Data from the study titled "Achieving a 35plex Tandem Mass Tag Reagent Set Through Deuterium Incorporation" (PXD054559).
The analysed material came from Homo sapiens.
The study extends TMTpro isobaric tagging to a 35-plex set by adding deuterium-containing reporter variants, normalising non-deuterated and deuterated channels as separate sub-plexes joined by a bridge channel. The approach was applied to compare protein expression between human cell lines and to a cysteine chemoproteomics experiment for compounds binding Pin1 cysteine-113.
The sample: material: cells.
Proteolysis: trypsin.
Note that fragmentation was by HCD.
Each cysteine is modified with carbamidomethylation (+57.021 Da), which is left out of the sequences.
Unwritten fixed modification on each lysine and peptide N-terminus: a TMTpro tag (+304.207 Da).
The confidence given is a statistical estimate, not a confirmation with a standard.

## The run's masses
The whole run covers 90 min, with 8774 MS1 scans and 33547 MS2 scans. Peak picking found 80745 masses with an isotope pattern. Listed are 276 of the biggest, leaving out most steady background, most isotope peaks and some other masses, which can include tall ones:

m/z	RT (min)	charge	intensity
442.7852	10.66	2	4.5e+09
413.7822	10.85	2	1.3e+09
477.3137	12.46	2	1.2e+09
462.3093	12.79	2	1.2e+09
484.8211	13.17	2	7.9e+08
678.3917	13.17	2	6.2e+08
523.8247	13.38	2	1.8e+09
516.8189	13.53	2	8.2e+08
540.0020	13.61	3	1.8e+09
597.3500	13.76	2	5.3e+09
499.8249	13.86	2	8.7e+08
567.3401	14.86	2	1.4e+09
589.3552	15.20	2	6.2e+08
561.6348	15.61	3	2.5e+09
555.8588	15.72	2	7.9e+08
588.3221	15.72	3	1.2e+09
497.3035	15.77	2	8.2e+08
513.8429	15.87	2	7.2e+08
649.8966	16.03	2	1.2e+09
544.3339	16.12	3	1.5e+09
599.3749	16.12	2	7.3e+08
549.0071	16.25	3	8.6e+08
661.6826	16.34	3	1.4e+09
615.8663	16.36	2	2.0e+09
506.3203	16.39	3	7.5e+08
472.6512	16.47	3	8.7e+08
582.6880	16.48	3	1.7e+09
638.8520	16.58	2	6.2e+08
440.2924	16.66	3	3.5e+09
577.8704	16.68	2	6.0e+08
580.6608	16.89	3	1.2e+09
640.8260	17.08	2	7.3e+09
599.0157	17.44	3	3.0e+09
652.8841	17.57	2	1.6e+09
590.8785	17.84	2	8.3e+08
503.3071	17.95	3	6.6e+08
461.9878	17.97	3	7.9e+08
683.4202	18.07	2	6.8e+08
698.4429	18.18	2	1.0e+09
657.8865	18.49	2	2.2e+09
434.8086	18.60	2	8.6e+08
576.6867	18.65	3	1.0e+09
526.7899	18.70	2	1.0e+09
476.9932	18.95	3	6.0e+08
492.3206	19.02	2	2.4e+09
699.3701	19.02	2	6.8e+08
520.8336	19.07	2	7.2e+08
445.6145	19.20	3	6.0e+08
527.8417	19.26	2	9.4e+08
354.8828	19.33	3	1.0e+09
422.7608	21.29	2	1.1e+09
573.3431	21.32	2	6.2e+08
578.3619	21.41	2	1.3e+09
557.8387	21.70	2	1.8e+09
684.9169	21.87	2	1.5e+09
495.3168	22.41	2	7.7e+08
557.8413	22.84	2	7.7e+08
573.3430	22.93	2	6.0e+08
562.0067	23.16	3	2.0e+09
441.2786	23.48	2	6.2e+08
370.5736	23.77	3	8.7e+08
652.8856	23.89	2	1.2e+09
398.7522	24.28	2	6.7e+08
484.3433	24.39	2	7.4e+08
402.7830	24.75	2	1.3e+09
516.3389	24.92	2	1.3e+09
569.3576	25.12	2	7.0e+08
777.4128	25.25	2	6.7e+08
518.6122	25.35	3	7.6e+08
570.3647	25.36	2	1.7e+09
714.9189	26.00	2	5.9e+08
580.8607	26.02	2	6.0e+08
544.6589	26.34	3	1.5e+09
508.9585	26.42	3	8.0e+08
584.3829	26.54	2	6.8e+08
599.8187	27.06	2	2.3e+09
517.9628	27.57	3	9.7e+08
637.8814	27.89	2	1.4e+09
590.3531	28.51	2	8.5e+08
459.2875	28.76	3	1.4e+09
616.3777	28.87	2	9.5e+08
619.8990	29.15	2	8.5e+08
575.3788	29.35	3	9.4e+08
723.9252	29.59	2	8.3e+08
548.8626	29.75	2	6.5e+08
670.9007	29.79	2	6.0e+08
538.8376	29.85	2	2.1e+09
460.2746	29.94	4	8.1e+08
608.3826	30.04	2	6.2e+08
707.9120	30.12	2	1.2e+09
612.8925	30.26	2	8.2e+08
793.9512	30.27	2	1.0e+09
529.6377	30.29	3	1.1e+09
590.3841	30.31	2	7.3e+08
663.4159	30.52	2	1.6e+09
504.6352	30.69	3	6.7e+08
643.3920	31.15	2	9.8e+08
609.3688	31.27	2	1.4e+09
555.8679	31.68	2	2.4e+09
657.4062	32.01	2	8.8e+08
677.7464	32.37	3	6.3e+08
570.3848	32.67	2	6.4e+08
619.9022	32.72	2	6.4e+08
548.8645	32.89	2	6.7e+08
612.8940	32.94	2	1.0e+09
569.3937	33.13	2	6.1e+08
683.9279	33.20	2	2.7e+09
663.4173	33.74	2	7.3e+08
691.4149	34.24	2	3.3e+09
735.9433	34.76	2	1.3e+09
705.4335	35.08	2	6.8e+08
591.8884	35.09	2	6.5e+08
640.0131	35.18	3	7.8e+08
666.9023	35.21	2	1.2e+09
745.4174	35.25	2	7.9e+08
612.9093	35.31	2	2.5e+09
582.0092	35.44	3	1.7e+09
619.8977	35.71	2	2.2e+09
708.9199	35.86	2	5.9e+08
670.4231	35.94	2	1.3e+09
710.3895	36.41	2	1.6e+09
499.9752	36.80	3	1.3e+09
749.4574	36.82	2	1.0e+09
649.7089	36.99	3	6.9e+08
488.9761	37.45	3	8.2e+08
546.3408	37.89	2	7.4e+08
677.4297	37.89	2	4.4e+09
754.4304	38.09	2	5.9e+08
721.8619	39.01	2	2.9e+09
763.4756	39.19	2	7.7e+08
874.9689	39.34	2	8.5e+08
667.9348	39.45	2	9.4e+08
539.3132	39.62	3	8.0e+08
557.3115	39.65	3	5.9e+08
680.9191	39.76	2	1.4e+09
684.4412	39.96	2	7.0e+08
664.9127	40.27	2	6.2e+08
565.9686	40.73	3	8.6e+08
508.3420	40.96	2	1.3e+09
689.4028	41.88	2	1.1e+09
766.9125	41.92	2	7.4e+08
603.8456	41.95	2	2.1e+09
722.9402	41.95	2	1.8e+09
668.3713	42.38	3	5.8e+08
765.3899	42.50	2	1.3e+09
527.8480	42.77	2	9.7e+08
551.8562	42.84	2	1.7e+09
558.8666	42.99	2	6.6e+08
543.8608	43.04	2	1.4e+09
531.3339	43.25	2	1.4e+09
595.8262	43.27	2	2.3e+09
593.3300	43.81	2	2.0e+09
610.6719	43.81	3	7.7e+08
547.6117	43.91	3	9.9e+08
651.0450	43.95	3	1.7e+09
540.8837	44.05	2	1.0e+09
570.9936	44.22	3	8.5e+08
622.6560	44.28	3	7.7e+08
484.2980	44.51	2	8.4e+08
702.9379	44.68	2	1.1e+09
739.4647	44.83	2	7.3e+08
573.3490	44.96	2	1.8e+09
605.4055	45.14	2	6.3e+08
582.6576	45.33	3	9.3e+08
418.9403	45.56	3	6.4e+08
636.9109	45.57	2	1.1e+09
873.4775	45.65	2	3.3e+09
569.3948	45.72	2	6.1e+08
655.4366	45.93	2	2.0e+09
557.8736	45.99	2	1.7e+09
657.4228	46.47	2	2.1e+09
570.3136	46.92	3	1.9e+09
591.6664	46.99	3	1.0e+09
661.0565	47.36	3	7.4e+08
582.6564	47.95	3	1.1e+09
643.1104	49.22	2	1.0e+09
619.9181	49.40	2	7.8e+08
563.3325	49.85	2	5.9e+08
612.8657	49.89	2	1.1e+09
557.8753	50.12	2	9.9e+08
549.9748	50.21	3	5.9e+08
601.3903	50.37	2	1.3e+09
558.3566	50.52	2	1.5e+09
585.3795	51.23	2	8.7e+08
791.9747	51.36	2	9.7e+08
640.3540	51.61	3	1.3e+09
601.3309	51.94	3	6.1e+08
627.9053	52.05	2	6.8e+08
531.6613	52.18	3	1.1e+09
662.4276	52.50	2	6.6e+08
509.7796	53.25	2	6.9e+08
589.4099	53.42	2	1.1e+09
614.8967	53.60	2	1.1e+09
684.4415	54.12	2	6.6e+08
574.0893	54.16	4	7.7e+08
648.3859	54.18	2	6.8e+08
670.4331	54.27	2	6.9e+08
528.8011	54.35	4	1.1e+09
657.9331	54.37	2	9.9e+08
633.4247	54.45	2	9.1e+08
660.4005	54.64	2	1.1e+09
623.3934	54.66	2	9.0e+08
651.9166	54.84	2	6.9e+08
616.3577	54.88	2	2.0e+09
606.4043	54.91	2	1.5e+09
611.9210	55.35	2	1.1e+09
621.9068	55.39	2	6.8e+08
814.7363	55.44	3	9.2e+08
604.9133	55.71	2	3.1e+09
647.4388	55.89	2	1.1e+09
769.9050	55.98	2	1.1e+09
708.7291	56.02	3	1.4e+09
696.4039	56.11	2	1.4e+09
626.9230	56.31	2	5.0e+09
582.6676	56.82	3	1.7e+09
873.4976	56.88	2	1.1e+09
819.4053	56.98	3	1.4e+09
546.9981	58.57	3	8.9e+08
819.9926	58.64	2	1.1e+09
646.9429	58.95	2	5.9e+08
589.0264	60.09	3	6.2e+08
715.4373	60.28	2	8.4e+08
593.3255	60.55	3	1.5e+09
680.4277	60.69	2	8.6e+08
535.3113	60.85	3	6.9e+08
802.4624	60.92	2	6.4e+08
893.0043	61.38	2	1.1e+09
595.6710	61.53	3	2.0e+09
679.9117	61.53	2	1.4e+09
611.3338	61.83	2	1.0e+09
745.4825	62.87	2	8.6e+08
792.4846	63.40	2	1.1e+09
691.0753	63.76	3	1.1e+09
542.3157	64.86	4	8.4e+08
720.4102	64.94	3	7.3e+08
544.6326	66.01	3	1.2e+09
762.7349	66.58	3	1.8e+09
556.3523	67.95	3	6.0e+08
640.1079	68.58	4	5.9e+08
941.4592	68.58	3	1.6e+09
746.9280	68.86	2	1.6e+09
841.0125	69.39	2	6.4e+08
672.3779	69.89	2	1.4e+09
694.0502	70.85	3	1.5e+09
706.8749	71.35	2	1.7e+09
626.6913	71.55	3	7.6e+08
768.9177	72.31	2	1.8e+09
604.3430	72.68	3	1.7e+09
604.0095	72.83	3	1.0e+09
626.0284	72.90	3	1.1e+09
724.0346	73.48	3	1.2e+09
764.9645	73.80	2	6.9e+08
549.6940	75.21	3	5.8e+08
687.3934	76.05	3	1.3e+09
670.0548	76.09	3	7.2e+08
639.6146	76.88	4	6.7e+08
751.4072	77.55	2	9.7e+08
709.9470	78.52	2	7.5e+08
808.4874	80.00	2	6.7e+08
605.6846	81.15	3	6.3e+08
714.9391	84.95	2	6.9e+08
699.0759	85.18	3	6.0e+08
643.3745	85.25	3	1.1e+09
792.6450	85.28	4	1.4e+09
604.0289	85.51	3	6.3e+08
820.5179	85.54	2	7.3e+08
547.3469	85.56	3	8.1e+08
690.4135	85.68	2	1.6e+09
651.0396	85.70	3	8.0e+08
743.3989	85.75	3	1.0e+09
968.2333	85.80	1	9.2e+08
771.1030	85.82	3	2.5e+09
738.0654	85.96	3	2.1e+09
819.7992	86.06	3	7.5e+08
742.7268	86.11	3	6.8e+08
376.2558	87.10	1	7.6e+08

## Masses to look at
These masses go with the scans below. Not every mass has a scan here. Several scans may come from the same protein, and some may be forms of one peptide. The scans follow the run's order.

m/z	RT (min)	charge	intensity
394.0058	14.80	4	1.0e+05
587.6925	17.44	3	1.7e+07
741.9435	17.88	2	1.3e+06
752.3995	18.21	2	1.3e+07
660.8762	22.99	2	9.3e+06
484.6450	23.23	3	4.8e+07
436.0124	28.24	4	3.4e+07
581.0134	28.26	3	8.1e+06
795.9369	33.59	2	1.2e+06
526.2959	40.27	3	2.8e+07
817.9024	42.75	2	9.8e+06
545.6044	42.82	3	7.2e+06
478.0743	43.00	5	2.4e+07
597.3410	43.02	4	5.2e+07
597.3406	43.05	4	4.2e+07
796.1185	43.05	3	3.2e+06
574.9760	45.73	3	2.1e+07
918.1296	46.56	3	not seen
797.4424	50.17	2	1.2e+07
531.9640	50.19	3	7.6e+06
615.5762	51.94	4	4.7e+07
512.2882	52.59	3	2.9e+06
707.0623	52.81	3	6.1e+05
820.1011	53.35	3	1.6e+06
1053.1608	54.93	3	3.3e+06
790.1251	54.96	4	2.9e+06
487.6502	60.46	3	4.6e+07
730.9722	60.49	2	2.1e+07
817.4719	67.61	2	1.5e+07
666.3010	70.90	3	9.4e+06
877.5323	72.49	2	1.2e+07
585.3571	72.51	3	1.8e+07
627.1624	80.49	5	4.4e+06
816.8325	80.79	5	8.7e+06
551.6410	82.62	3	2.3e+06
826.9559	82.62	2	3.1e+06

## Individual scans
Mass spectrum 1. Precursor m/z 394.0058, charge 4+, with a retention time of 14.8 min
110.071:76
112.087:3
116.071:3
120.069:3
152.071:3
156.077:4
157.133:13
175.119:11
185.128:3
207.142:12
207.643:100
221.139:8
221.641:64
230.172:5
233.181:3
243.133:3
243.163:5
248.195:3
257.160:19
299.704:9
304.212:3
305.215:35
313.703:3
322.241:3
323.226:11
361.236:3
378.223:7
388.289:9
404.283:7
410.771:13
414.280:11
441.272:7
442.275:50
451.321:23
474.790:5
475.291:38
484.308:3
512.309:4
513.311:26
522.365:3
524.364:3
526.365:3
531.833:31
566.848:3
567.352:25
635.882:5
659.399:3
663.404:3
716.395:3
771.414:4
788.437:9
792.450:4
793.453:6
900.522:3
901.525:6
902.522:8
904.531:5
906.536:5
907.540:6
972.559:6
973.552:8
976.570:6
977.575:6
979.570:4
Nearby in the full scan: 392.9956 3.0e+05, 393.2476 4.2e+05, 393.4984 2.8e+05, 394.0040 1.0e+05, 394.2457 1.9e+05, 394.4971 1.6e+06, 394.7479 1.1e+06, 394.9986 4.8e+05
Possible sequences: unknown

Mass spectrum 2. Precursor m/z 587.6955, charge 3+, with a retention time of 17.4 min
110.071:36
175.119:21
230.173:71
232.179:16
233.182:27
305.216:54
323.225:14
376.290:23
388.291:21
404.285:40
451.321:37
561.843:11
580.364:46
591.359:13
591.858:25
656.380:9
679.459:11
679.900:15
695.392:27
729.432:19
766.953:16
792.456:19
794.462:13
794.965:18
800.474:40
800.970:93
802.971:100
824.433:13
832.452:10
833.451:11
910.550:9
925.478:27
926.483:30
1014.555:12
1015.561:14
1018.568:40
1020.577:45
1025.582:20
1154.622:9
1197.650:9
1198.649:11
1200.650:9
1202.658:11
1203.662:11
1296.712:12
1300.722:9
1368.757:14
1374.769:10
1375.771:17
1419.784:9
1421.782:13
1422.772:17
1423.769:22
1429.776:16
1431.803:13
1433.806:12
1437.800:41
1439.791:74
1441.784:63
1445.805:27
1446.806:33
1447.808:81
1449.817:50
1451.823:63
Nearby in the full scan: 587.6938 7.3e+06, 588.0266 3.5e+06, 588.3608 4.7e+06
Possible sequences:
1) VKTEDEK (probable)
Source protein: Histone deacetylase 1 (HDAC1, Q13547)
Interpreted peaks: 451.32 [y1]; 580.36 [y2]; 695.39 [y3]; 824.43 [y4]; 925.48 [y5]; 404.29 [b1]; 591.36 [b5^2+]; 376.29 [a1]; 305.22 [cleaved tag]; 926.48 [y5 M+1]

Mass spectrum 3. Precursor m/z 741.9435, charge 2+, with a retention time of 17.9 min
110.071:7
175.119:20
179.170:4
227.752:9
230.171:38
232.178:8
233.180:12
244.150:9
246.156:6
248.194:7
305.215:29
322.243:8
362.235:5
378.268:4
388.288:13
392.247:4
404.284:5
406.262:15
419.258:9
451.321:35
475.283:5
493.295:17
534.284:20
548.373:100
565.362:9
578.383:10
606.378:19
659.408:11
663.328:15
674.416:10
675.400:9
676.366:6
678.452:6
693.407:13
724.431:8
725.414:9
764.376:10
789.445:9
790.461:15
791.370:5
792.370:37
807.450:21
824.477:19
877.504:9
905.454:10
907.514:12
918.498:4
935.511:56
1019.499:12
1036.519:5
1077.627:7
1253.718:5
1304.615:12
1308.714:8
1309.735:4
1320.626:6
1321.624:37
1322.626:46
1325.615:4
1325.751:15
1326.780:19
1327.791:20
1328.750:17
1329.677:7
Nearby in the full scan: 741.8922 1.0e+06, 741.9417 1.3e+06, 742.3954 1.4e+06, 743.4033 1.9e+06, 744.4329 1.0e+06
Possible sequences:
1) TSLSNQPK (secure)
Source protein: PMS1 protein homolog 1 (PMS1, P54277)
Interpreted peaks: 451.32 [y1]; 548.37 [y2]; 877.50 [y5]; 1077.63 [y7]; 406.26 [b1]; 493.30 [b2]; 606.38 [b3]; 693.41 [b4]; 807.45 [b5]; 935.51 [b6]; 659.41 [y3-NH3]; 475.28 [b2-H2O]; 675.40 [b4-H2O]; 789.45 [b5-H2O]; 378.27 [a1]; 578.38 [a3]; 907.51 [a6]; 305.22 [cleaved tag]

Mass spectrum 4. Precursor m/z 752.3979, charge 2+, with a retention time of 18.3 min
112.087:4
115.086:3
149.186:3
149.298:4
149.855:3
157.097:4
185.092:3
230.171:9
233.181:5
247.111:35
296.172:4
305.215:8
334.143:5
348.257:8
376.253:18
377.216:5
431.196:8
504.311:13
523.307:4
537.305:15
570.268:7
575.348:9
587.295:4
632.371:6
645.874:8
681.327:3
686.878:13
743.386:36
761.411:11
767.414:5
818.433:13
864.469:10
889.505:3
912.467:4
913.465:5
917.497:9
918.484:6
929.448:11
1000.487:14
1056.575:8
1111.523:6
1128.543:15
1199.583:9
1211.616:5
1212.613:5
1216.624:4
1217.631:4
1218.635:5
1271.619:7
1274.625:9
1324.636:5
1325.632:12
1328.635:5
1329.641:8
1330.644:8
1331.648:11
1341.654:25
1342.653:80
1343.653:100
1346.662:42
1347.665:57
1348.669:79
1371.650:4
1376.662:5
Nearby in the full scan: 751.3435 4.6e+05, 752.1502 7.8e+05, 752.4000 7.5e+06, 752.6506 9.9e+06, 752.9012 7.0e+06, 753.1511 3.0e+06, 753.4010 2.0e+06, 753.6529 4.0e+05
Possible sequences:
1) AQAGEGVRPSPM (secure)
Source protein: Pyridoxal kinase (PDXK, O00764)
Interpreted peaks: 247.11 [y2]; 334.14 [y3]; 431.20 [y4]; 587.30 [y5]; 743.39 [y7]; 929.45 [y9]; 1000.49 [y10]; 1128.54 [y11]; 376.25 [b1]; 504.31 [b2]; 575.35 [b3]; 632.37 [b4]; 761.41 [b5]; 818.43 [b6]; 917.50 [b7]; 537.31 [b8^2+]; 570.27 [y5-NH3]; 1111.52 [y11-NH3]; 1056.58 [b8-NH3]; 348.26 [a1]; 889.51 [a7]; 112.09 [imm R-NH3]; 305.22 [cleaved tag]

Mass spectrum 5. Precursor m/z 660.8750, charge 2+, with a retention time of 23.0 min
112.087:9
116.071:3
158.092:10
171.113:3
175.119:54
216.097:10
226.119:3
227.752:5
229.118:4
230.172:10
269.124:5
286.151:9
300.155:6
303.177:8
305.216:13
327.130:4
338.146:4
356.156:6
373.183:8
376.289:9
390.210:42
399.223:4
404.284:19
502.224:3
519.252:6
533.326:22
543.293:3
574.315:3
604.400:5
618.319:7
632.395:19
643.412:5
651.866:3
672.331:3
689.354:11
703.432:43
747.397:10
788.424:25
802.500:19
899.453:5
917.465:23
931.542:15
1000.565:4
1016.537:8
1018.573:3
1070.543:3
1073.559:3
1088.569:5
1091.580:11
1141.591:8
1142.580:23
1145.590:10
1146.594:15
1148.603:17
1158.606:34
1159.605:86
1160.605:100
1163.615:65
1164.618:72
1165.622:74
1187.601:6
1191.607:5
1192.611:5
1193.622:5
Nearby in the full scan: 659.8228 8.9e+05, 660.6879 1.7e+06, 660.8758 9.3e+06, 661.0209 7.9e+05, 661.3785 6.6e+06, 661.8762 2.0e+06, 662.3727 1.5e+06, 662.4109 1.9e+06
Possible sequences:
1) VEVAVESQR (secure)
Source protein: GrpE protein homolog 2, mitochondrial (GRPEL2, Q8TAA5)
Interpreted peaks: 175.12 [y1]; 303.18 [y2]; 390.21 [y3]; 519.25 [y4]; 618.32 [y5]; 689.35 [y6]; 788.42 [y7]; 917.47 [y8]; 404.28 [b1]; 533.33 [b2]; 632.40 [b3]; 703.43 [b4]; 802.50 [b5]; 931.54 [b6]; 1018.57 [b7]; 158.09 [y1-NH3]; 286.15 [y2-NH3]; 373.18 [y3-NH3]; 502.22 [y4-NH3]; 672.33 [y6-NH3]; 899.45 [y8-H2O]; 1000.57 [b7-H2O]; 376.29 [a1]; 604.40 [a3]; 651.87 [prec-H2O^2+]; 300.16 [EVA internal]; 399.22 [EVAV internal]; 112.09 [imm R-NH3]; 305.22 [cleaved tag]

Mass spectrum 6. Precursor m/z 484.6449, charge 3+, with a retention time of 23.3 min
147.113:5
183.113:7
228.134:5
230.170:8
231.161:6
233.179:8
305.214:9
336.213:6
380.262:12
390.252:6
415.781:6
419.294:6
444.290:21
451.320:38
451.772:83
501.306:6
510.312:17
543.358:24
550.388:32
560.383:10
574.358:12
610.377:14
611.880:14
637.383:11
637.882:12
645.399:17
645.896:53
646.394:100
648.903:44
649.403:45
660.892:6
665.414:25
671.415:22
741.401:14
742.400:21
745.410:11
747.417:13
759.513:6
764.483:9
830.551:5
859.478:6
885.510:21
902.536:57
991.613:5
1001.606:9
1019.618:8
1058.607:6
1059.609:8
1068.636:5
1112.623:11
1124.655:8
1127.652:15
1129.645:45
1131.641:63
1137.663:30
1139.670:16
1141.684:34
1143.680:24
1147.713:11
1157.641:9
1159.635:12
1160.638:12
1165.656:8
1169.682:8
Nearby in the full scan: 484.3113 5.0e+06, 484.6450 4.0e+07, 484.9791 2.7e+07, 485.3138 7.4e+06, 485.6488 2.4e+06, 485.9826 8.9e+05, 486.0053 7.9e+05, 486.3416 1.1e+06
Possible sequences:
1) RVQVDVK (secure)
Source protein: Transcription intermediary factor 1-beta (TRIM28, Q13263)
Interpreted peaks: 451.32 [y1]; 550.39 [y2]; 665.41 [y3]; 764.48 [y4]; 991.61 [y6]; 231.16 [b1^2+]; 560.38 [b2]; 902.54 [b5]; 451.77 [b5^2+]; 1001.61 [b6]; 501.31 [b6^2+]; 543.36 [b2-NH3]; 671.42 [b3-NH3]; 336.21 [b3-NH3^2+]; 885.51 [b5-NH3]; 305.21 [cleaved tag]

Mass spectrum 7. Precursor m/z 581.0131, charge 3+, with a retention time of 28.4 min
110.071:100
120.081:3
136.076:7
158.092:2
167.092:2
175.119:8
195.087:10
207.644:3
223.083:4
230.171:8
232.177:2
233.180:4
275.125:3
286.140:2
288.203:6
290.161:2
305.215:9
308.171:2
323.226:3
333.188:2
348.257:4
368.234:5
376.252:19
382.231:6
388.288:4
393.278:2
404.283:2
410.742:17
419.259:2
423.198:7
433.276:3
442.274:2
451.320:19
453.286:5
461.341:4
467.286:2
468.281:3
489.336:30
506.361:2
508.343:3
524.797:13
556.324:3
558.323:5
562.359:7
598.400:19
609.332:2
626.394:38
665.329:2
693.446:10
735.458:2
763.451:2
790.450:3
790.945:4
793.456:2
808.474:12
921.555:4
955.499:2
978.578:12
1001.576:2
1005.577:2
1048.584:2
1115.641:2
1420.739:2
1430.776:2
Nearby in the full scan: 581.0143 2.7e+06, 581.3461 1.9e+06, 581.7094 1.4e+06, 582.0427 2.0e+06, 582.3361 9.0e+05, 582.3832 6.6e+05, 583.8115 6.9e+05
Possible sequences:
1) ALHHGIDLEK (secure)
Source protein: Aspartate--tRNA ligase, cytoplasmic (DARS1, P14868)
Interpreted peaks: 451.32 [y1]; 693.45 [y3]; 808.47 [y4]; 921.56 [y5]; 978.58 [y6]; 1115.64 [y7]; 558.32 [y7^2+]; 376.25 [b1]; 489.34 [b2]; 626.39 [b3]; 763.45 [b4]; 382.23 [b4^2+]; 410.74 [b5^2+]; 467.29 [b6^2+]; 1048.58 [b7]; 524.80 [b7^2+]; 348.26 [a1]; 461.34 [a2]; 598.40 [a3]; 735.46 [a4]; 167.09 [HG-CO internal]; 195.09 [HG internal]; 275.13 [HH internal]; 286.14 [GID internal]; 308.17 [HGI internal]; 423.20 [HGID internal]; 110.07 [imm H]; 305.22 [cleaved tag]

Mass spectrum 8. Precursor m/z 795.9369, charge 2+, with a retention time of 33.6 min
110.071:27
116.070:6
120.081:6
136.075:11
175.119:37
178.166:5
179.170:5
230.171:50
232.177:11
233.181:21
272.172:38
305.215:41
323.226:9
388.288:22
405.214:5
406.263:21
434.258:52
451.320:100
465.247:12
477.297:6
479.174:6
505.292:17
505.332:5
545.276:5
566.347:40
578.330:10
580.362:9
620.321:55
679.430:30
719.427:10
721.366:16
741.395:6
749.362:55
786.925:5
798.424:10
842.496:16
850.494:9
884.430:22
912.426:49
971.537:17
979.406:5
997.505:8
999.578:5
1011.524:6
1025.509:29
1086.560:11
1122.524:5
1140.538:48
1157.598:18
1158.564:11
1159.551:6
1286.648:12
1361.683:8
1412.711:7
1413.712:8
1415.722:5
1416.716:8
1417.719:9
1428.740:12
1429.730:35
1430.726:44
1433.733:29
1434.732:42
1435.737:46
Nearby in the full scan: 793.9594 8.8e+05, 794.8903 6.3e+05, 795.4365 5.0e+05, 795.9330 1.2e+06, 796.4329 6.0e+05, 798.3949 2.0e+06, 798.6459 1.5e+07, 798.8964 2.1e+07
Possible sequences:
1) EADEYLDK (probable)
Source protein: Centromere protein F (CENPF, P49454)
Interpreted peaks: 451.32 [y1]; 566.35 [y2]; 679.43 [y3]; 842.50 [y4]; 971.54 [y5]; 1086.56 [y6]; 1157.60 [y7]; 434.26 [b1]; 505.29 [b2]; 620.32 [b3]; 749.36 [b4]; 912.43 [b5]; 1025.51 [b6]; 1140.54 [b7]; 1122.52 [b7-H2O]; 406.26 [a1]; 477.30 [a2]; 721.37 [a4]; 884.43 [a5]; 786.93 [prec-H2O^2+]; 479.17 [ADEY internal]; 136.08 [imm Y]; 305.22 [cleaved tag]

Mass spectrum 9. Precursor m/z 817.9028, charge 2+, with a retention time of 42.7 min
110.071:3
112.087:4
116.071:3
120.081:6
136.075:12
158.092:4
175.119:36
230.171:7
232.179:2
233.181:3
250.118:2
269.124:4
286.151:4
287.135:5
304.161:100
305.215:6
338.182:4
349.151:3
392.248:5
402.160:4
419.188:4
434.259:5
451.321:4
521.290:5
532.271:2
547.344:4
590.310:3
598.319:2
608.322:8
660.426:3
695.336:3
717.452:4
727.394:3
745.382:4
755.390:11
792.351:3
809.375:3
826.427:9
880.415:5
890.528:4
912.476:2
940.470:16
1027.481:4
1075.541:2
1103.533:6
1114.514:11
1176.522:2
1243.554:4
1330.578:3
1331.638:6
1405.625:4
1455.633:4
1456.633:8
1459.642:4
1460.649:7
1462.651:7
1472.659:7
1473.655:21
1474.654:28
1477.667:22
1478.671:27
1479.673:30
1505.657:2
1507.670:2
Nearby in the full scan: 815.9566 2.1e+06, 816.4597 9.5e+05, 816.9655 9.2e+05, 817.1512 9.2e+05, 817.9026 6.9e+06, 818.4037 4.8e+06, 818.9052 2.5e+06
Possible sequences:
1) SESFANYIDER (secure)
Source protein: Centromere protein F (CENPF, P49454)
Interpreted peaks: 175.12 [y1]; 304.16 [y2]; 419.19 [y3]; 532.27 [y4]; 695.34 [y5]; 809.38 [y6]; 880.42 [y7]; 1027.48 [y8]; 1114.51 [y9]; 1243.55 [y10]; 392.25 [b1]; 521.29 [b2]; 608.32 [b3]; 755.39 [b4]; 826.43 [b5]; 940.47 [b6]; 1103.53 [b7]; 1331.64 [b9]; 158.09 [y1-NH3]; 286.15 [y2-H2O]; 287.14 [y2-NH3]; 402.16 [y3-NH3]; 792.35 [y6-NH3]; 590.31 [b3-H2O]; 727.39 [a4]; 912.48 [a6]; 1075.54 [a7]; 349.15 [ANY internal]; 112.09 [imm R-NH3]; 120.08 [imm F]; 136.08 [imm Y]; 305.22 [cleaved tag]

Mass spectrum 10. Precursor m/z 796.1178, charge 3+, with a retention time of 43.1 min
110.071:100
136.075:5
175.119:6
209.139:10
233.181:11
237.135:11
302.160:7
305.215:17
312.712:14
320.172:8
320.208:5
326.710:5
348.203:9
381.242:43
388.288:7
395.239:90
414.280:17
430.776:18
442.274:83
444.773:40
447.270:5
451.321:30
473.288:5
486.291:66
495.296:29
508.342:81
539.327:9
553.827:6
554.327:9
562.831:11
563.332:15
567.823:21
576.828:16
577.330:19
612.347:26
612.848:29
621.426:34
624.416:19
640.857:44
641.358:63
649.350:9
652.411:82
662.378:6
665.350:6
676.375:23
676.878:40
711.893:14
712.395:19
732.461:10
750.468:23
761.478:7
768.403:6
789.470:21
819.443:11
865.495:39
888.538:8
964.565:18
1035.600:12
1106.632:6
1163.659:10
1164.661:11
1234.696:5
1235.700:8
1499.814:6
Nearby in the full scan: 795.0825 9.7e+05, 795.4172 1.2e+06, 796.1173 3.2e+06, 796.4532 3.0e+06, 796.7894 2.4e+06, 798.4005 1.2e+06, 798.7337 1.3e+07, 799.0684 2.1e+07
Possible sequences:
1) HPLHVTYAGAAVDELGK (secure)
Source protein: Phosphatidylethanolamine-binding protein 1 (PEBP1, P30086)
Interpreted peaks: 451.32 [y1]; 508.34 [y2]; 621.43 [y3]; 750.47 [y4]; 865.50 [y5]; 964.57 [y6]; 1035.60 [y7]; 1106.63 [y8]; 553.83 [y8^2+]; 1163.66 [y9]; 1234.70 [y10]; 442.27 [b1]; 539.33 [b2]; 652.41 [b3]; 326.71 [b3^2+]; 789.47 [b4]; 395.24 [b4^2+]; 888.54 [b5]; 444.77 [b5^2+]; 495.30 [b6^2+]; 576.83 [b7^2+]; 612.35 [b8^2+]; 640.86 [b9^2+]; 676.38 [b10^2+]; 711.89 [b11^2+]; 732.46 [y4-H2O]; 486.29 [b6-H2O^2+]; 567.82 [b7-H2O^2+]; 414.28 [a1]; 624.42 [a3]; 761.48 [a4]; 209.14 [HV-CO internal]; 237.14 [HV internal]; 348.20 [PLH internal]; 447.27 [PLHV internal]; 110.07 [imm H]; 136.08 [imm Y]; 305.22 [cleaved tag]; 577.33 [b7^2+ M+1]; 612.85 [b8^2+ M+1]; 641.36 [b9^2+ M+1]; 712.40 [b11^2+ M+1]; 1164.66 [y9 M+1]; 1235.70 [y10 M+1]

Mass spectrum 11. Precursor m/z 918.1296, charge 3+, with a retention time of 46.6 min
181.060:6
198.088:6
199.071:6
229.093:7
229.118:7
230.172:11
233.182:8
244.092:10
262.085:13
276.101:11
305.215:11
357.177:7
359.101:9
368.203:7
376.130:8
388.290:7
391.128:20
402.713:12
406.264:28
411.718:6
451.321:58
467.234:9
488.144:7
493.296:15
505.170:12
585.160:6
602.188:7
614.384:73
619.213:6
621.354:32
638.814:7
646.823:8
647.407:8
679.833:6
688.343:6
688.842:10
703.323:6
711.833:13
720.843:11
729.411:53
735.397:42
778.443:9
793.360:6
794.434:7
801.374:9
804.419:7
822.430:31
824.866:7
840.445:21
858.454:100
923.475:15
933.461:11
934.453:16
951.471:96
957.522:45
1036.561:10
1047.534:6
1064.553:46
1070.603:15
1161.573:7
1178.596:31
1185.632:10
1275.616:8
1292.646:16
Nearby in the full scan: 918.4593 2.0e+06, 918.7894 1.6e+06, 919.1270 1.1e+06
Possible sequences:
1) TSQNSELNNM[+15.9949]QDLVEDYK (secure)
Source protein: Keratin, type II cytoskeletal 2 epidermal (KRT2, P35908) (or a close relative), a common contaminant
Interpreted peaks: 451.32 [y1]; 614.38 [y2]; 729.41 [y3]; 858.45 [y4]; 957.52 [y5]; 1070.60 [y6]; 1185.63 [y7]; 406.26 [b1]; 493.30 [b2]; 621.35 [b3]; 735.40 [b4]; 822.43 [b5]; 951.47 [b6]; 1064.55 [b7]; 1178.60 [b8]; 1292.65 [b9]; 840.45 [y4-H2O]; 804.42 [b5-H2O]; 933.46 [b6-H2O]; 934.45 [b6-NH3]; 1047.53 [b7-NH3]; 1161.57 [b8-NH3]; 1275.62 [b9-NH3]; 794.43 [a5]; 923.48 [a6]; 1036.56 [a7]; 229.09 [NN internal]; 229.12 [DL internal]; 244.09 [QD internal]; 262.09 [NM[+15.9949] internal]; 276.10 [M[+15.9949]Q internal]; 357.18 [ELN internal]; 376.13 [NNM[+15.9949] internal]; 391.13 [M[+15.9949]QD internal]; 505.17 [NM[+15.9949]QD internal]; 305.22 [cleaved tag]

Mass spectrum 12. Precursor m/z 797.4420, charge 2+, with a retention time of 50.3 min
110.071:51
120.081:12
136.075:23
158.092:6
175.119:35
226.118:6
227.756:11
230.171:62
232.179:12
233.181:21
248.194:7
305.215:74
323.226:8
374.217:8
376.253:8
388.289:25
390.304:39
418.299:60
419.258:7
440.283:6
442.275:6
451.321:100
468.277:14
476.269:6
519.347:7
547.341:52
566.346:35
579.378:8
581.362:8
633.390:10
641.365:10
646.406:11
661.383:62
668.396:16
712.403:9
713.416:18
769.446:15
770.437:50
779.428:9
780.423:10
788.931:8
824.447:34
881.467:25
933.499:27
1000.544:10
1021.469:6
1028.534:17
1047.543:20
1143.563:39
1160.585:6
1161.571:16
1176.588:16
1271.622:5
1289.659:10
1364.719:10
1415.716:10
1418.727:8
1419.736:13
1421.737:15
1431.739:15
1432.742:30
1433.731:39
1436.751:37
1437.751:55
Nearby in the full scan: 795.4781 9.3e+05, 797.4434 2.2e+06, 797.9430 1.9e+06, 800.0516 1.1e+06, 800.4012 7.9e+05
Possible sequences:
1) LENYGFDK (secure)
Source protein: PMS1 protein homolog 1 (PMS1, P54277)
Interpreted peaks: 451.32 [y1]; 566.35 [y2]; 713.42 [y3]; 770.44 [y4]; 933.50 [y5]; 1047.54 [y6]; 1176.59 [y7]; 418.30 [b1]; 547.34 [b2]; 661.38 [b3]; 824.45 [b4]; 881.47 [b5]; 1028.53 [b6]; 1143.56 [b7]; 390.30 [a1]; 519.35 [a2]; 633.39 [a3]; 1000.54 [a6]; 788.93 [prec-NH3^2+]; 120.08 [imm F]; 136.08 [imm Y]; 305.22 [cleaved tag]

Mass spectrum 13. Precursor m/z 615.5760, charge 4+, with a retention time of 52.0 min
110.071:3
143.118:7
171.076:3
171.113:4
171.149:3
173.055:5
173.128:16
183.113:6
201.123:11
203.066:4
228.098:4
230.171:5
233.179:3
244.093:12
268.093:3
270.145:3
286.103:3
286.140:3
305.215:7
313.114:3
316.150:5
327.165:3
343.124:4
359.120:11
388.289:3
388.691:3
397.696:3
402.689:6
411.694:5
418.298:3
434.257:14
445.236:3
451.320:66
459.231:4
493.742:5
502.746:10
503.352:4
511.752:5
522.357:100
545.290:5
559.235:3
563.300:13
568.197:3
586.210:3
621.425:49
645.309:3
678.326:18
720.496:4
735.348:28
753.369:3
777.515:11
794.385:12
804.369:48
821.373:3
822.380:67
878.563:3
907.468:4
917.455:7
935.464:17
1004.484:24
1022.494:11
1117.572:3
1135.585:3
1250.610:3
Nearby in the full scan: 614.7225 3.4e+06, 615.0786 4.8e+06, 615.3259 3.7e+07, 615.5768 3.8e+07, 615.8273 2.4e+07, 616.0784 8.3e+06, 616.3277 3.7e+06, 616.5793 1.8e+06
Possible sequences:
1) EEDGSLSLDGADSTGVVAK at M+1 (secure)
Source protein: Transcription intermediary factor 1-beta (TRIM28, Q13263)
Interpreted peaks: 451.32 [y1]; 522.36 [y2]; 621.43 [y3]; 720.50 [y4]; 777.52 [y5]; 878.56 [y6]; 434.26 [b1]; 563.30 [b2]; 678.33 [b3]; 735.35 [b4]; 822.38 [b5]; 935.46 [b6]; 1022.49 [b7]; 1135.59 [b8]; 1250.61 [b9]; 545.29 [b2-H2O]; 804.37 [b5-H2O]; 917.46 [b6-H2O]; 1004.48 [b7-H2O]; 1117.57 [b8-H2O]; 794.39 [a5]; 907.47 [a6]; 143.12 [VA-CO internal]; 171.11 [VA internal]; 173.06 [DG internal]; 173.13 [SL-CO internal]; 183.11 [SL-H2O internal]; 201.12 [SL internal]; 203.07 [DS internal]; 244.09 [DGA internal]; 286.14 [LDG internal]; 316.15 [SLD internal]; 359.12 [DGAD internal]; 305.22 [cleaved tag]

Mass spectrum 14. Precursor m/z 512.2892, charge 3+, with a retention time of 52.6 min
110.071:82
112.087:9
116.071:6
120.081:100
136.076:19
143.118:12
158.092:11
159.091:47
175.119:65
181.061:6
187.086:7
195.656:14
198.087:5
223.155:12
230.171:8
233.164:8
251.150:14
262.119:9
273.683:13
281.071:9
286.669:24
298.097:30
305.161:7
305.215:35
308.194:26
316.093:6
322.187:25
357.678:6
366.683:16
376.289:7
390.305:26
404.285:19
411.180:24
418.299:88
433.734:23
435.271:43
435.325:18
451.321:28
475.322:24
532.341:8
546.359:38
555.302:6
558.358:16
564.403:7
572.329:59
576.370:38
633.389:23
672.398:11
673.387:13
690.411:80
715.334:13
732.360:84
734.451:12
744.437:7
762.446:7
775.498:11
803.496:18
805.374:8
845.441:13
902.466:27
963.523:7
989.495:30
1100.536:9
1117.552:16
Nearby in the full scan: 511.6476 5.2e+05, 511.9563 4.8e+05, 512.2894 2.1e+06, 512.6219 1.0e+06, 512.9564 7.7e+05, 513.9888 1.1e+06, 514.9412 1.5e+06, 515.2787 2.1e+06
Possible sequences:
1) LQSGICHLFR (secure)
Source protein: Aspartate--tRNA ligase, cytoplasmic (DARS1, P14868)
Interpreted peaks: 175.12 [y1]; 322.19 [y2]; 435.27 [y3]; 572.33 [y4]; 286.67 [y4^2+]; 732.36 [y5]; 366.68 [y5^2+]; 845.44 [y6]; 902.47 [y7]; 989.50 [y8]; 1117.55 [y9]; 418.30 [b1]; 546.36 [b2]; 633.39 [b3]; 690.41 [b4]; 803.50 [b5]; 963.52 [b6]; 158.09 [y1-NH3]; 305.16 [y2-NH3]; 555.30 [y4-NH3]; 715.33 [y5-NH3]; 1100.54 [y9-NH3]; 672.40 [b4-H2O]; 673.39 [b4-NH3]; 390.31 [a1]; 775.50 [a5]; 223.16 [HL-CO internal]; 251.15 [HL internal]; 298.10 [CH internal]; 411.18 [ICH internal]; 110.07 [imm H]; 112.09 [imm R-NH3]; 120.08 [imm F]; 305.22 [cleaved tag]

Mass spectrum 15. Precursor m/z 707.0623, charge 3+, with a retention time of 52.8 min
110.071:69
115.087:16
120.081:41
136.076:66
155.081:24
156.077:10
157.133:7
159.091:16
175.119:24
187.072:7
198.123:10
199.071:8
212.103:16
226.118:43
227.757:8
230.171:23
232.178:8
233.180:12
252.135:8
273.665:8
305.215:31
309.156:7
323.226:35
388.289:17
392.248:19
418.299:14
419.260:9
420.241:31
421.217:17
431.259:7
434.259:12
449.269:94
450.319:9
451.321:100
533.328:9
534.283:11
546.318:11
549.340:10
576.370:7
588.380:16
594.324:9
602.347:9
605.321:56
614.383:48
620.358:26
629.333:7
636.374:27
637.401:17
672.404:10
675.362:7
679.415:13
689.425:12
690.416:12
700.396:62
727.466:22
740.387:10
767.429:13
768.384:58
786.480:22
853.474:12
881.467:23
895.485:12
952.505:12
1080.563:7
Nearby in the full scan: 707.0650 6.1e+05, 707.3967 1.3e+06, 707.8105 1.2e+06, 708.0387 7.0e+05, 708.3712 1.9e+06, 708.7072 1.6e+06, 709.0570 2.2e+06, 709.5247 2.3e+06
Possible sequences:
1) N[+0.9840]NAYLAQSPQLYK (probable)
2) NN[+0.9840]AYLAQSPQLYK (outside chance)
The peaks do not settle the modification site.
Source protein: Aspartate--tRNA ligase, cytoplasmic (DARS1, P14868)
Interpreted peaks (first sequence): 451.32 [y1]; 614.38 [y2]; 727.47 [y3]; 420.24 [b1]; 534.28 [b2]; 605.32 [b3]; 768.38 [b4]; 881.47 [b5]; 952.51 [b6]; 1080.56 [b7]; 392.25 [a1]; 740.39 [a4]; 853.47 [a5]; 136.08 [imm Y]; 305.22 [cleaved tag]

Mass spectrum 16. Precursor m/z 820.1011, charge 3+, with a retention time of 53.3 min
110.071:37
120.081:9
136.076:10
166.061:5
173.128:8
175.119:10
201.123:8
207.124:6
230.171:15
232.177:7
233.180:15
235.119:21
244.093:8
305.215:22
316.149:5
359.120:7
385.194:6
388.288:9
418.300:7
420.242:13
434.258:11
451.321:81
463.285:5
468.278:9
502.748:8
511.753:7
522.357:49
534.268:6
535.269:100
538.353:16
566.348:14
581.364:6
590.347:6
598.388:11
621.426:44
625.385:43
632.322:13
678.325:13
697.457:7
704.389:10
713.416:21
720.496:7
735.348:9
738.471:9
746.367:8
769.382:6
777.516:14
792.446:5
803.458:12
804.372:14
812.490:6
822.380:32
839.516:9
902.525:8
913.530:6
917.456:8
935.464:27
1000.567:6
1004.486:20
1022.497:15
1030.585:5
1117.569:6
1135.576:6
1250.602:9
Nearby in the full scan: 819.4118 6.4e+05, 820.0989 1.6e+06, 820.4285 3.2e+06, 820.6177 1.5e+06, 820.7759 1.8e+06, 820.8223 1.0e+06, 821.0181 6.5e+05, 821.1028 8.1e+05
Possible sequences:
1) EEDGSLSLDGADSTGVVAK (secure)
Source protein: Transcription intermediary factor 1-beta (TRIM28, Q13263)
Interpreted peaks: 451.32 [y1]; 522.36 [y2]; 621.43 [y3]; 720.50 [y4]; 777.52 [y5]; 434.26 [b1]; 678.33 [b3]; 735.35 [b4]; 822.38 [b5]; 935.46 [b6]; 1022.50 [b7]; 1135.58 [b8]; 1250.60 [b9]; 804.37 [b5-H2O]; 917.46 [b6-H2O]; 1004.49 [b7-H2O]; 1117.57 [b8-H2O]; 244.09 [DGA internal]; 316.15 [SLD internal]; 359.12 [DGAD internal]; 305.22 [cleaved tag]
Probably co-isolated: VNGEVVQSGNTNQMVFK/3 at m/z 820.45, with 598.39 [y2]; 697.46 [y3]; 704.39 [b4]; 803.46 [b5]; 902.53 [b6]; 1030.59 [b7]

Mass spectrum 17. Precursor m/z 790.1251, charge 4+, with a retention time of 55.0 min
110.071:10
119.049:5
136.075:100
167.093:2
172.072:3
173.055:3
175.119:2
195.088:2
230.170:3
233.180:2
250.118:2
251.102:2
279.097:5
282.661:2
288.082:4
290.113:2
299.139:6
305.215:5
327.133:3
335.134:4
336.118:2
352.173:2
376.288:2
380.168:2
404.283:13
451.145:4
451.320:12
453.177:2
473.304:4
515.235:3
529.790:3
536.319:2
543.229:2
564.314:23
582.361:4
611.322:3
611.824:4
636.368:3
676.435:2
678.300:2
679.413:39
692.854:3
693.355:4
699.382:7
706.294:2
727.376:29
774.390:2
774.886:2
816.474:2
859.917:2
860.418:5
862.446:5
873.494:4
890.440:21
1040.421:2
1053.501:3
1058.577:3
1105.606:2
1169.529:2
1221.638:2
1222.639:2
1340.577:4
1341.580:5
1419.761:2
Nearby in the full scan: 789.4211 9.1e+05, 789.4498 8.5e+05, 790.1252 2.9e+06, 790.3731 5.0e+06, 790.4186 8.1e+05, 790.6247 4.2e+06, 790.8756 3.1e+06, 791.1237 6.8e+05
Possible sequences:
1) VCYYYDGDVGNYYYGQGHPMK (secure)
Source protein: Histone deacetylase 1 (HDAC1, Q13547)
Interpreted peaks: 451.32 [y1]; 582.36 [y2]; 679.41 [y3]; 816.47 [y4]; 873.49 [y5]; 1058.58 [y7]; 529.79 [y7^2+]; 1221.64 [y8]; 611.32 [y8^2+]; 692.85 [y9^2+]; 774.39 [y10^2+]; 859.92 [y12^2+]; 404.28 [b1]; 564.31 [b2]; 727.38 [b3]; 890.44 [b4]; 1053.50 [b5]; 1340.58 [b8]; 376.29 [a1]; 536.32 [a2]; 699.38 [a3]; 862.45 [a4]; 167.09 [GH-CO internal]; 172.07 [GN internal]; 173.06 [DG internal]; 195.09 [GH internal]; 251.10 [YD-CO internal]; 279.10 [YD internal]; 288.08 [DGD internal]; 299.14 [YY-CO internal]; 327.13 [YY internal]; 335.13 [GNY internal]; 336.12 [YDG internal]; 380.17 [GQGH internal]; 451.15 [YDGD internal]; 110.07 [imm H]; 136.08 [imm Y]; 305.22 [cleaved tag]; 611.82 [y8^2+ M+1]; 693.36 [y9^2+ M+1]; 774.89 [y10^2+ M+1]; 1222.64 [y8 M+1]; 1341.58 [b8 M+1]

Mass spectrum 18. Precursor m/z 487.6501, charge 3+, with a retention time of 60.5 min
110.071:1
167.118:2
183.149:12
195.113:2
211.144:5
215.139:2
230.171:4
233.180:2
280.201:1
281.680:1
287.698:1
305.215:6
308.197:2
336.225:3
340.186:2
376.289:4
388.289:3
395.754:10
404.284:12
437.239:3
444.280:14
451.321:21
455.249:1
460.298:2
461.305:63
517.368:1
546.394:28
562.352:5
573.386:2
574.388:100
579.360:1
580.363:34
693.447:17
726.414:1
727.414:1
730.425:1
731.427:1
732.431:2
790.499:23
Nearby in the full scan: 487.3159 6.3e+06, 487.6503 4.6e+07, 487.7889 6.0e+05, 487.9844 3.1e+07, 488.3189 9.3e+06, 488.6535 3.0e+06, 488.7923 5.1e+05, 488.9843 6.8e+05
Possible sequences:
1) VGLPPLEK (secure)
Source protein: Trifunctional enzyme subunit beta, mitochondrial (HADHB, P55084)
Interpreted peaks: 451.32 [y1]; 580.36 [y2]; 693.45 [y3]; 790.50 [y4]; 395.75 [y4^2+]; 444.28 [y5^2+]; 404.28 [b1]; 461.31 [b2]; 574.39 [b3]; 562.35 [y2-H2O]; 281.68 [y2-H2O^2+]; 376.29 [a1]; 546.39 [a3]; 167.12 [PP-CO internal]; 183.15 [LP-CO internal]; 195.11 [PP internal]; 211.14 [LP internal]; 308.20 [LPP internal]; 340.19 [PLE internal]; 437.24 [PPLE internal]; 305.22 [cleaved tag]

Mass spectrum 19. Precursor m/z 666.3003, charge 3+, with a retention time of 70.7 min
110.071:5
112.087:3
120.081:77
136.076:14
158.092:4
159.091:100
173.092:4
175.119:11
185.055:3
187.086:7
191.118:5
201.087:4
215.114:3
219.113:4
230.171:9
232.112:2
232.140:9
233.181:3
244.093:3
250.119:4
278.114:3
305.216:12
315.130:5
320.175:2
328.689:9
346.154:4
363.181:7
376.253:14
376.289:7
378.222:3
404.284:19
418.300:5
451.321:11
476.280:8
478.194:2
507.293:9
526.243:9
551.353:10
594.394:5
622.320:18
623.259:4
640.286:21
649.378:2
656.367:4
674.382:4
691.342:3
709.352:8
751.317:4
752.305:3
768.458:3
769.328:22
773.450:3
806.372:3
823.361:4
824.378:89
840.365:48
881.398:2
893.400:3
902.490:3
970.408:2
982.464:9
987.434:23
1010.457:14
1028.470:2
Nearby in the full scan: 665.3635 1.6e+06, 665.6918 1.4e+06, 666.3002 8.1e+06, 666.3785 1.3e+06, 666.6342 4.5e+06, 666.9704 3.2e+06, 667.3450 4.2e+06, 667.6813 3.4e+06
Possible sequences:
1) AMDSDWFAENYMGR (secure)
Source protein: Trifunctional enzyme subunit beta, mitochondrial (HADHB, P55084)
Interpreted peaks: 175.12 [y1]; 232.14 [y2]; 363.18 [y3]; 526.24 [y4]; 640.29 [y5]; 769.33 [y6]; 840.37 [y7]; 987.43 [y8]; 376.25 [b1]; 507.29 [b2]; 622.32 [b3]; 709.35 [b4]; 824.38 [b5]; 1010.46 [b6]; 158.09 [y1-NH3]; 215.11 [y2-NH3]; 346.15 [y3-NH3]; 623.26 [y5-NH3]; 751.32 [y6-H2O]; 752.31 [y6-NH3]; 970.41 [y8-NH3]; 691.34 [b4-H2O]; 806.37 [b5-H2O]; 982.46 [a6]; 173.09 [AE-CO internal]; 191.12 [FA-CO internal]; 201.09 [AE internal]; 219.11 [FA internal]; 244.09 [EN internal]; 250.12 [NY-CO internal]; 278.11 [NY internal]; 315.13 [AEN internal]; 478.19 [AENY internal]; 112.09 [imm R-NH3]; 120.08 [imm F]; 136.08 [imm Y]; 159.09 [imm W]; 305.22 [cleaved tag]

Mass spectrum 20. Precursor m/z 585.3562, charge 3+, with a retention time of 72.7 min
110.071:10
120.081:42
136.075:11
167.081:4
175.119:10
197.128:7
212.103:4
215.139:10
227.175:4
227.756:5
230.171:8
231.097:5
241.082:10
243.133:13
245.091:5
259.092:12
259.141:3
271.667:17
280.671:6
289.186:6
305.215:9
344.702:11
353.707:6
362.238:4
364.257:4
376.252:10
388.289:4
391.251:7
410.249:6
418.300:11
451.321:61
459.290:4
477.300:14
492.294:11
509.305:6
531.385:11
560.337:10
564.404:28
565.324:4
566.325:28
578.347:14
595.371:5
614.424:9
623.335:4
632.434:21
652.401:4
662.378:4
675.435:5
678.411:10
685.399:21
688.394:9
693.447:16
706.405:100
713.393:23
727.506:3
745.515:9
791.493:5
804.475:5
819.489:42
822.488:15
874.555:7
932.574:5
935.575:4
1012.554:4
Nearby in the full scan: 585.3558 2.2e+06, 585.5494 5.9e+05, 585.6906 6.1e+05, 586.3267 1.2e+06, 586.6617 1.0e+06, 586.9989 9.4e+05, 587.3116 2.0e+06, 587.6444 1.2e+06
Possible sequences:
1) ATTQILEELK (secure)
Source protein: Centromere protein F (CENPF, P49454)
Interpreted peaks: 451.32 [y1]; 564.40 [y2]; 693.45 [y3]; 822.49 [y4]; 935.58 [y5]; 376.25 [b1]; 477.30 [b2]; 578.35 [b3]; 706.41 [b4]; 819.49 [b5]; 932.57 [b6]; 675.44 [y3-H2O]; 804.48 [y4-H2O]; 459.29 [b2-H2O]; 560.34 [b3-H2O]; 688.39 [b4-H2O]; 678.41 [a4]; 791.49 [a5]; 215.14 [LE-CO internal]; 227.18 [IL internal]; 231.10 [EE-CO internal]; 241.08 [EE-H2O internal]; 243.13 [LE internal]; 259.09 [EE internal]; 305.22 [cleaved tag]

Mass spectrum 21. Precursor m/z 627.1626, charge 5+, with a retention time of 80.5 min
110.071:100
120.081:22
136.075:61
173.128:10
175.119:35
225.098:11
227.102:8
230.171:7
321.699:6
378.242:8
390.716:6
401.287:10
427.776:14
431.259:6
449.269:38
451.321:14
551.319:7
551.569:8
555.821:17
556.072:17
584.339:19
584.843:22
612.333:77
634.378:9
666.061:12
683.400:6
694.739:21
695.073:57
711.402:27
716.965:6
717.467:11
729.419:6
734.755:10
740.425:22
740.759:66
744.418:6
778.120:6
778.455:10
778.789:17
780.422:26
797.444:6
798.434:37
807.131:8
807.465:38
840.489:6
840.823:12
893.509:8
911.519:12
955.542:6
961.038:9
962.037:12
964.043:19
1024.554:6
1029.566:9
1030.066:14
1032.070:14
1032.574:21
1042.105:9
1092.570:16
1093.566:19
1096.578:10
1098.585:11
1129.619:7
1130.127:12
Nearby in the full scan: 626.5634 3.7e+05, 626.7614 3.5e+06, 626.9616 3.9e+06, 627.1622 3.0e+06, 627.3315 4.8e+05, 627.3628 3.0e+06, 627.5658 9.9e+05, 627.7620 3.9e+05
Possible sequences:
1) GSYVSIHSSGFRDFLLKPELLR at M+2 (probable)
Source protein: ATP-dependent RNA helicase DDX39A (DDX39A, O00148) (or a close relative)
Interpreted peaks: 175.12 [y1]; 401.29 [y3]; 716.97 [y9^2+]; 694.74 [y15^3+]; 740.43 [y16^3+]; 778.12 [y17^3+]; 807.13 [y18^3+]; 449.27 [b2]; 612.33 [b3]; 711.40 [b4]; 798.43 [b5]; 911.52 [b6]; 431.26 [b2-H2O]; 780.42 [b5-H2O]; 893.51 [b6-H2O]; 584.34 [a3]; 225.10 [HS internal]; 227.10 [PE internal]; 110.07 [imm H]; 120.08 [imm F]; 136.08 [imm Y]; 695.07 [y15^3+ M+1]; 717.47 [y9^2+ M+1]; 740.76 [y16^3+ M+1]; 778.46 [y17^3+ M+1]; 778.79 [y17^3+ M+2]; 807.47 [y18^3+ M+1]

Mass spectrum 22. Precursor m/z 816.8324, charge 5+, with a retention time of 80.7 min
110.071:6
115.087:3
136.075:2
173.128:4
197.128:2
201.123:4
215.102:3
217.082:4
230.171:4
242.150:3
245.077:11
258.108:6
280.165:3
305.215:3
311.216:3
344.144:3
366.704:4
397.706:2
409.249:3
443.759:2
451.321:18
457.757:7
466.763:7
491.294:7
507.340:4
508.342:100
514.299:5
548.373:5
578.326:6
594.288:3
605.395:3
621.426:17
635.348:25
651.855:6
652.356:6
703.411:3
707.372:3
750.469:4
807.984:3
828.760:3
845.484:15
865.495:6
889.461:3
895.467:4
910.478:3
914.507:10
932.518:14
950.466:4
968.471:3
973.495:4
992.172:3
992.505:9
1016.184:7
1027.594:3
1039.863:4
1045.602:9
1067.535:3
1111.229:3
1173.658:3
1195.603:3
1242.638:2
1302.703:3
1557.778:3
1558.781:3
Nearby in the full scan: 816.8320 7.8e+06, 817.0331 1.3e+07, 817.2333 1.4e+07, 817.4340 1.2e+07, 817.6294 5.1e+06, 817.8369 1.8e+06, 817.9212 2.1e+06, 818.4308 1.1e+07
Relative to scan 10, the neutral mass is about 1693.79 Da heavier. The peaks in common include scan 10's y1, y2, y3, y4 and y5. Moved by the same mass, divided by the ion's charge: that scan's b11^2+ to 1558.78 (b26^2+ here).
Possible sequences:
1) WSGPLSLQEVDEQPQHPLHVTYAGAAVDELGK (probable)
Source protein: Phosphatidylethanolamine-binding protein 1 (PEBP1, P30086)
Interpreted peaks: 451.32 [y1]; 508.34 [y2]; 621.43 [y3]; 311.22 [y3^2+]; 750.47 [y4]; 865.50 [y5]; 491.29 [b1]; 578.33 [b2]; 635.35 [b3]; 845.48 [b5]; 932.52 [b6]; 1045.60 [b7]; 1173.66 [b8]; 1302.70 [b9]; 992.17 [b24^3+]; 1558.78 [b26^2+]; 914.51 [b6-H2O]; 1027.59 [b7-H2O]; 173.13 [LS-CO internal]; 201.12 [LS internal]; 215.10 [VD internal]; 217.08 [DE-CO internal]; 242.15 [LQ internal]; 245.08 [DE internal]; 258.11 [QE internal]; 344.14 [EVD internal]; 110.07 [imm H]; 136.08 [imm Y]; 305.22 [cleaved tag]

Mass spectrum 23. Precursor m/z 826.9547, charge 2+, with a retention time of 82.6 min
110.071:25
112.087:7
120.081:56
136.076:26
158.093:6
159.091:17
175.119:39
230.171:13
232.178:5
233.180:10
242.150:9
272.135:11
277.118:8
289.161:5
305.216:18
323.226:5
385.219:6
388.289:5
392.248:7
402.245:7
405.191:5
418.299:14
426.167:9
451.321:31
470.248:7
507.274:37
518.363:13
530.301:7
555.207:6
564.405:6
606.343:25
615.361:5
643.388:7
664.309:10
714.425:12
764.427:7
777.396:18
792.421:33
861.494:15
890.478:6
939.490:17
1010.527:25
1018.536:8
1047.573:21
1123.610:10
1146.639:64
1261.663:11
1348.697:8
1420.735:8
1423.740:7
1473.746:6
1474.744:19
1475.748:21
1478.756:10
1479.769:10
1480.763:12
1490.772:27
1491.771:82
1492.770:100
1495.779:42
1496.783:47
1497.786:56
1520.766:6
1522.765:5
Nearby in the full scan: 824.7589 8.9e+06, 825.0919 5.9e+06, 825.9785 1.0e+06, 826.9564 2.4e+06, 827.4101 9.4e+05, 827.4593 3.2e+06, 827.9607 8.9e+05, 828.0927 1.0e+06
Possible sequences:
1) SDVWFALQLNR (secure)
Source protein: Histone-lysine N-methyltransferase EHMT2 (EHMT2, Q96KQ7)
Interpreted peaks: 175.12 [y1]; 289.16 [y2]; 402.25 [y3]; 530.30 [y4]; 643.39 [y5]; 714.43 [y6]; 861.49 [y7]; 1047.57 [y8]; 1146.64 [y9]; 1261.66 [y10]; 392.25 [b1]; 507.27 [b2]; 606.34 [b3]; 792.42 [b4]; 939.49 [b5]; 1010.53 [b6]; 1123.61 [b7]; 158.09 [y1-NH3]; 272.14 [y2-NH3]; 385.22 [y3-NH3]; 764.43 [a4]; 405.19 [WFA internal]; 112.09 [imm R-NH3]; 120.08 [imm F]; 159.09 [imm W]; 305.22 [cleaved tag]

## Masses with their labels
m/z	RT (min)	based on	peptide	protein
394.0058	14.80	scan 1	unknown	-
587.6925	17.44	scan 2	VKTEDEK	HDAC1
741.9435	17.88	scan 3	TSLSNQPK	PMS1
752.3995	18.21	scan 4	AQAGEGVRPSPM	PDXK
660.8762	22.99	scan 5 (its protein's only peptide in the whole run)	VEVAVESQR	GRPEL2 (rests on one peptide)
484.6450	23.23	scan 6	RVQVDVK	TRIM28
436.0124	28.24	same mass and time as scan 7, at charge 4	ALHHGIDLEK	DARS1
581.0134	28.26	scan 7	ALHHGIDLEK	DARS1
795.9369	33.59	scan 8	EADEYLDK	CENPF
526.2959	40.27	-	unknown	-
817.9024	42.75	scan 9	SESFANYIDER	CENPF
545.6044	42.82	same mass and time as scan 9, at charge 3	SESFANYIDER	CENPF
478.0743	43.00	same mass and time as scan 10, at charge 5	HPLHVTYAGAAVDELGK	PEBP1
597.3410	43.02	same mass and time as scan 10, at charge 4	HPLHVTYAGAAVDELGK	PEBP1
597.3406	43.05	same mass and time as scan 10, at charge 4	HPLHVTYAGAAVDELGK	PEBP1
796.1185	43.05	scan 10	HPLHVTYAGAAVDELGK	PEBP1
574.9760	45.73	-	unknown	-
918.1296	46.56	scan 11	TSQNSELNNM[+15.9949]QDLVEDYK	KRT2 (or a close relative), a contaminant
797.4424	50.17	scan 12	LENYGFDK	PMS1
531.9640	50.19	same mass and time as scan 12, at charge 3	LENYGFDK	PMS1
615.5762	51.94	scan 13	EEDGSLSLDGADSTGVVAK at M+1	TRIM28
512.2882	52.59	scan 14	LQSGICHLFR	DARS1
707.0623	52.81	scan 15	N[+0.9840]NAYLAQSPQLYK (site uncertain)	DARS1
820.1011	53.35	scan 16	EEDGSLSLDGADSTGVVAK	TRIM28
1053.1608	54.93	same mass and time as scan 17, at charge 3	VCYYYDGDVGNYYYGQGHPMK	HDAC1
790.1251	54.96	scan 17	VCYYYDGDVGNYYYGQGHPMK	HDAC1
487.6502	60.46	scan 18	VGLPPLEK	HADHB
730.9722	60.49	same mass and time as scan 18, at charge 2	VGLPPLEK	HADHB
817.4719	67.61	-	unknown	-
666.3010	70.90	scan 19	AMDSDWFAENYMGR	HADHB
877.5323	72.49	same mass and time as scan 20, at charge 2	ATTQILEELK	CENPF
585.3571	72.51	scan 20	ATTQILEELK	CENPF
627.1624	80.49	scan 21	GSYVSIHSSGFRDFLLKPELLR at M+2	DDX39A (or a close relative)
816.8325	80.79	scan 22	WSGPLSLQEVDEQPQHPLHVTYAGAAVDELGK	PEBP1
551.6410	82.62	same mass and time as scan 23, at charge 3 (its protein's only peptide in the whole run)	SDVWFALQLNR	EHMT2 (rests on one peptide)
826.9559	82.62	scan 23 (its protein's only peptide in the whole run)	SDVWFALQLNR	EHMT2 (rests on one peptide)

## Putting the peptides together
- Scans 2 and 17: 2 peptides of Histone deacetylase 1 (HDAC1, Q13547). These scans cover residues 11-31 and 443-449 of its 482 residues.
- Scans 3 and 12: 2 peptides of PMS1 protein homolog 1 (PMS1, P54277). These scans cover residues 44-51 and 670-677 of its 932 residues.
- Scans 6, 13 and 16: 2 peptides of Transcription intermediary factor 1-beta (TRIM28, Q13263). These scans cover residues 290-296 and 677-695 of its 835 residues.
- Scans 7, 14 and 15: 3 peptides of Aspartate--tRNA ligase, cytoplasmic (DARS1, P14868). These scans cover residues 198-207, 242-254 and 442-451 of its 501 residues.
- Scans 8, 9 and 20: 3 peptides of Centromere protein F (CENPF, P49454). These scans cover residues 997-1007, 2762-2771 and 2856-2863 of its 3114 residues.
- Scans 10 and 22: 2 peptides of Phosphatidylethanolamine-binding protein 1 (PEBP1, P30086). These scans cover residues 8-39 of its 187 residues.
- Scans 18 and 19: 2 peptides of Trifunctional enzyme subunit beta, mitochondrial (HADHB, P55084). These scans cover residues 392-405 and 409-416 of its 474 residues.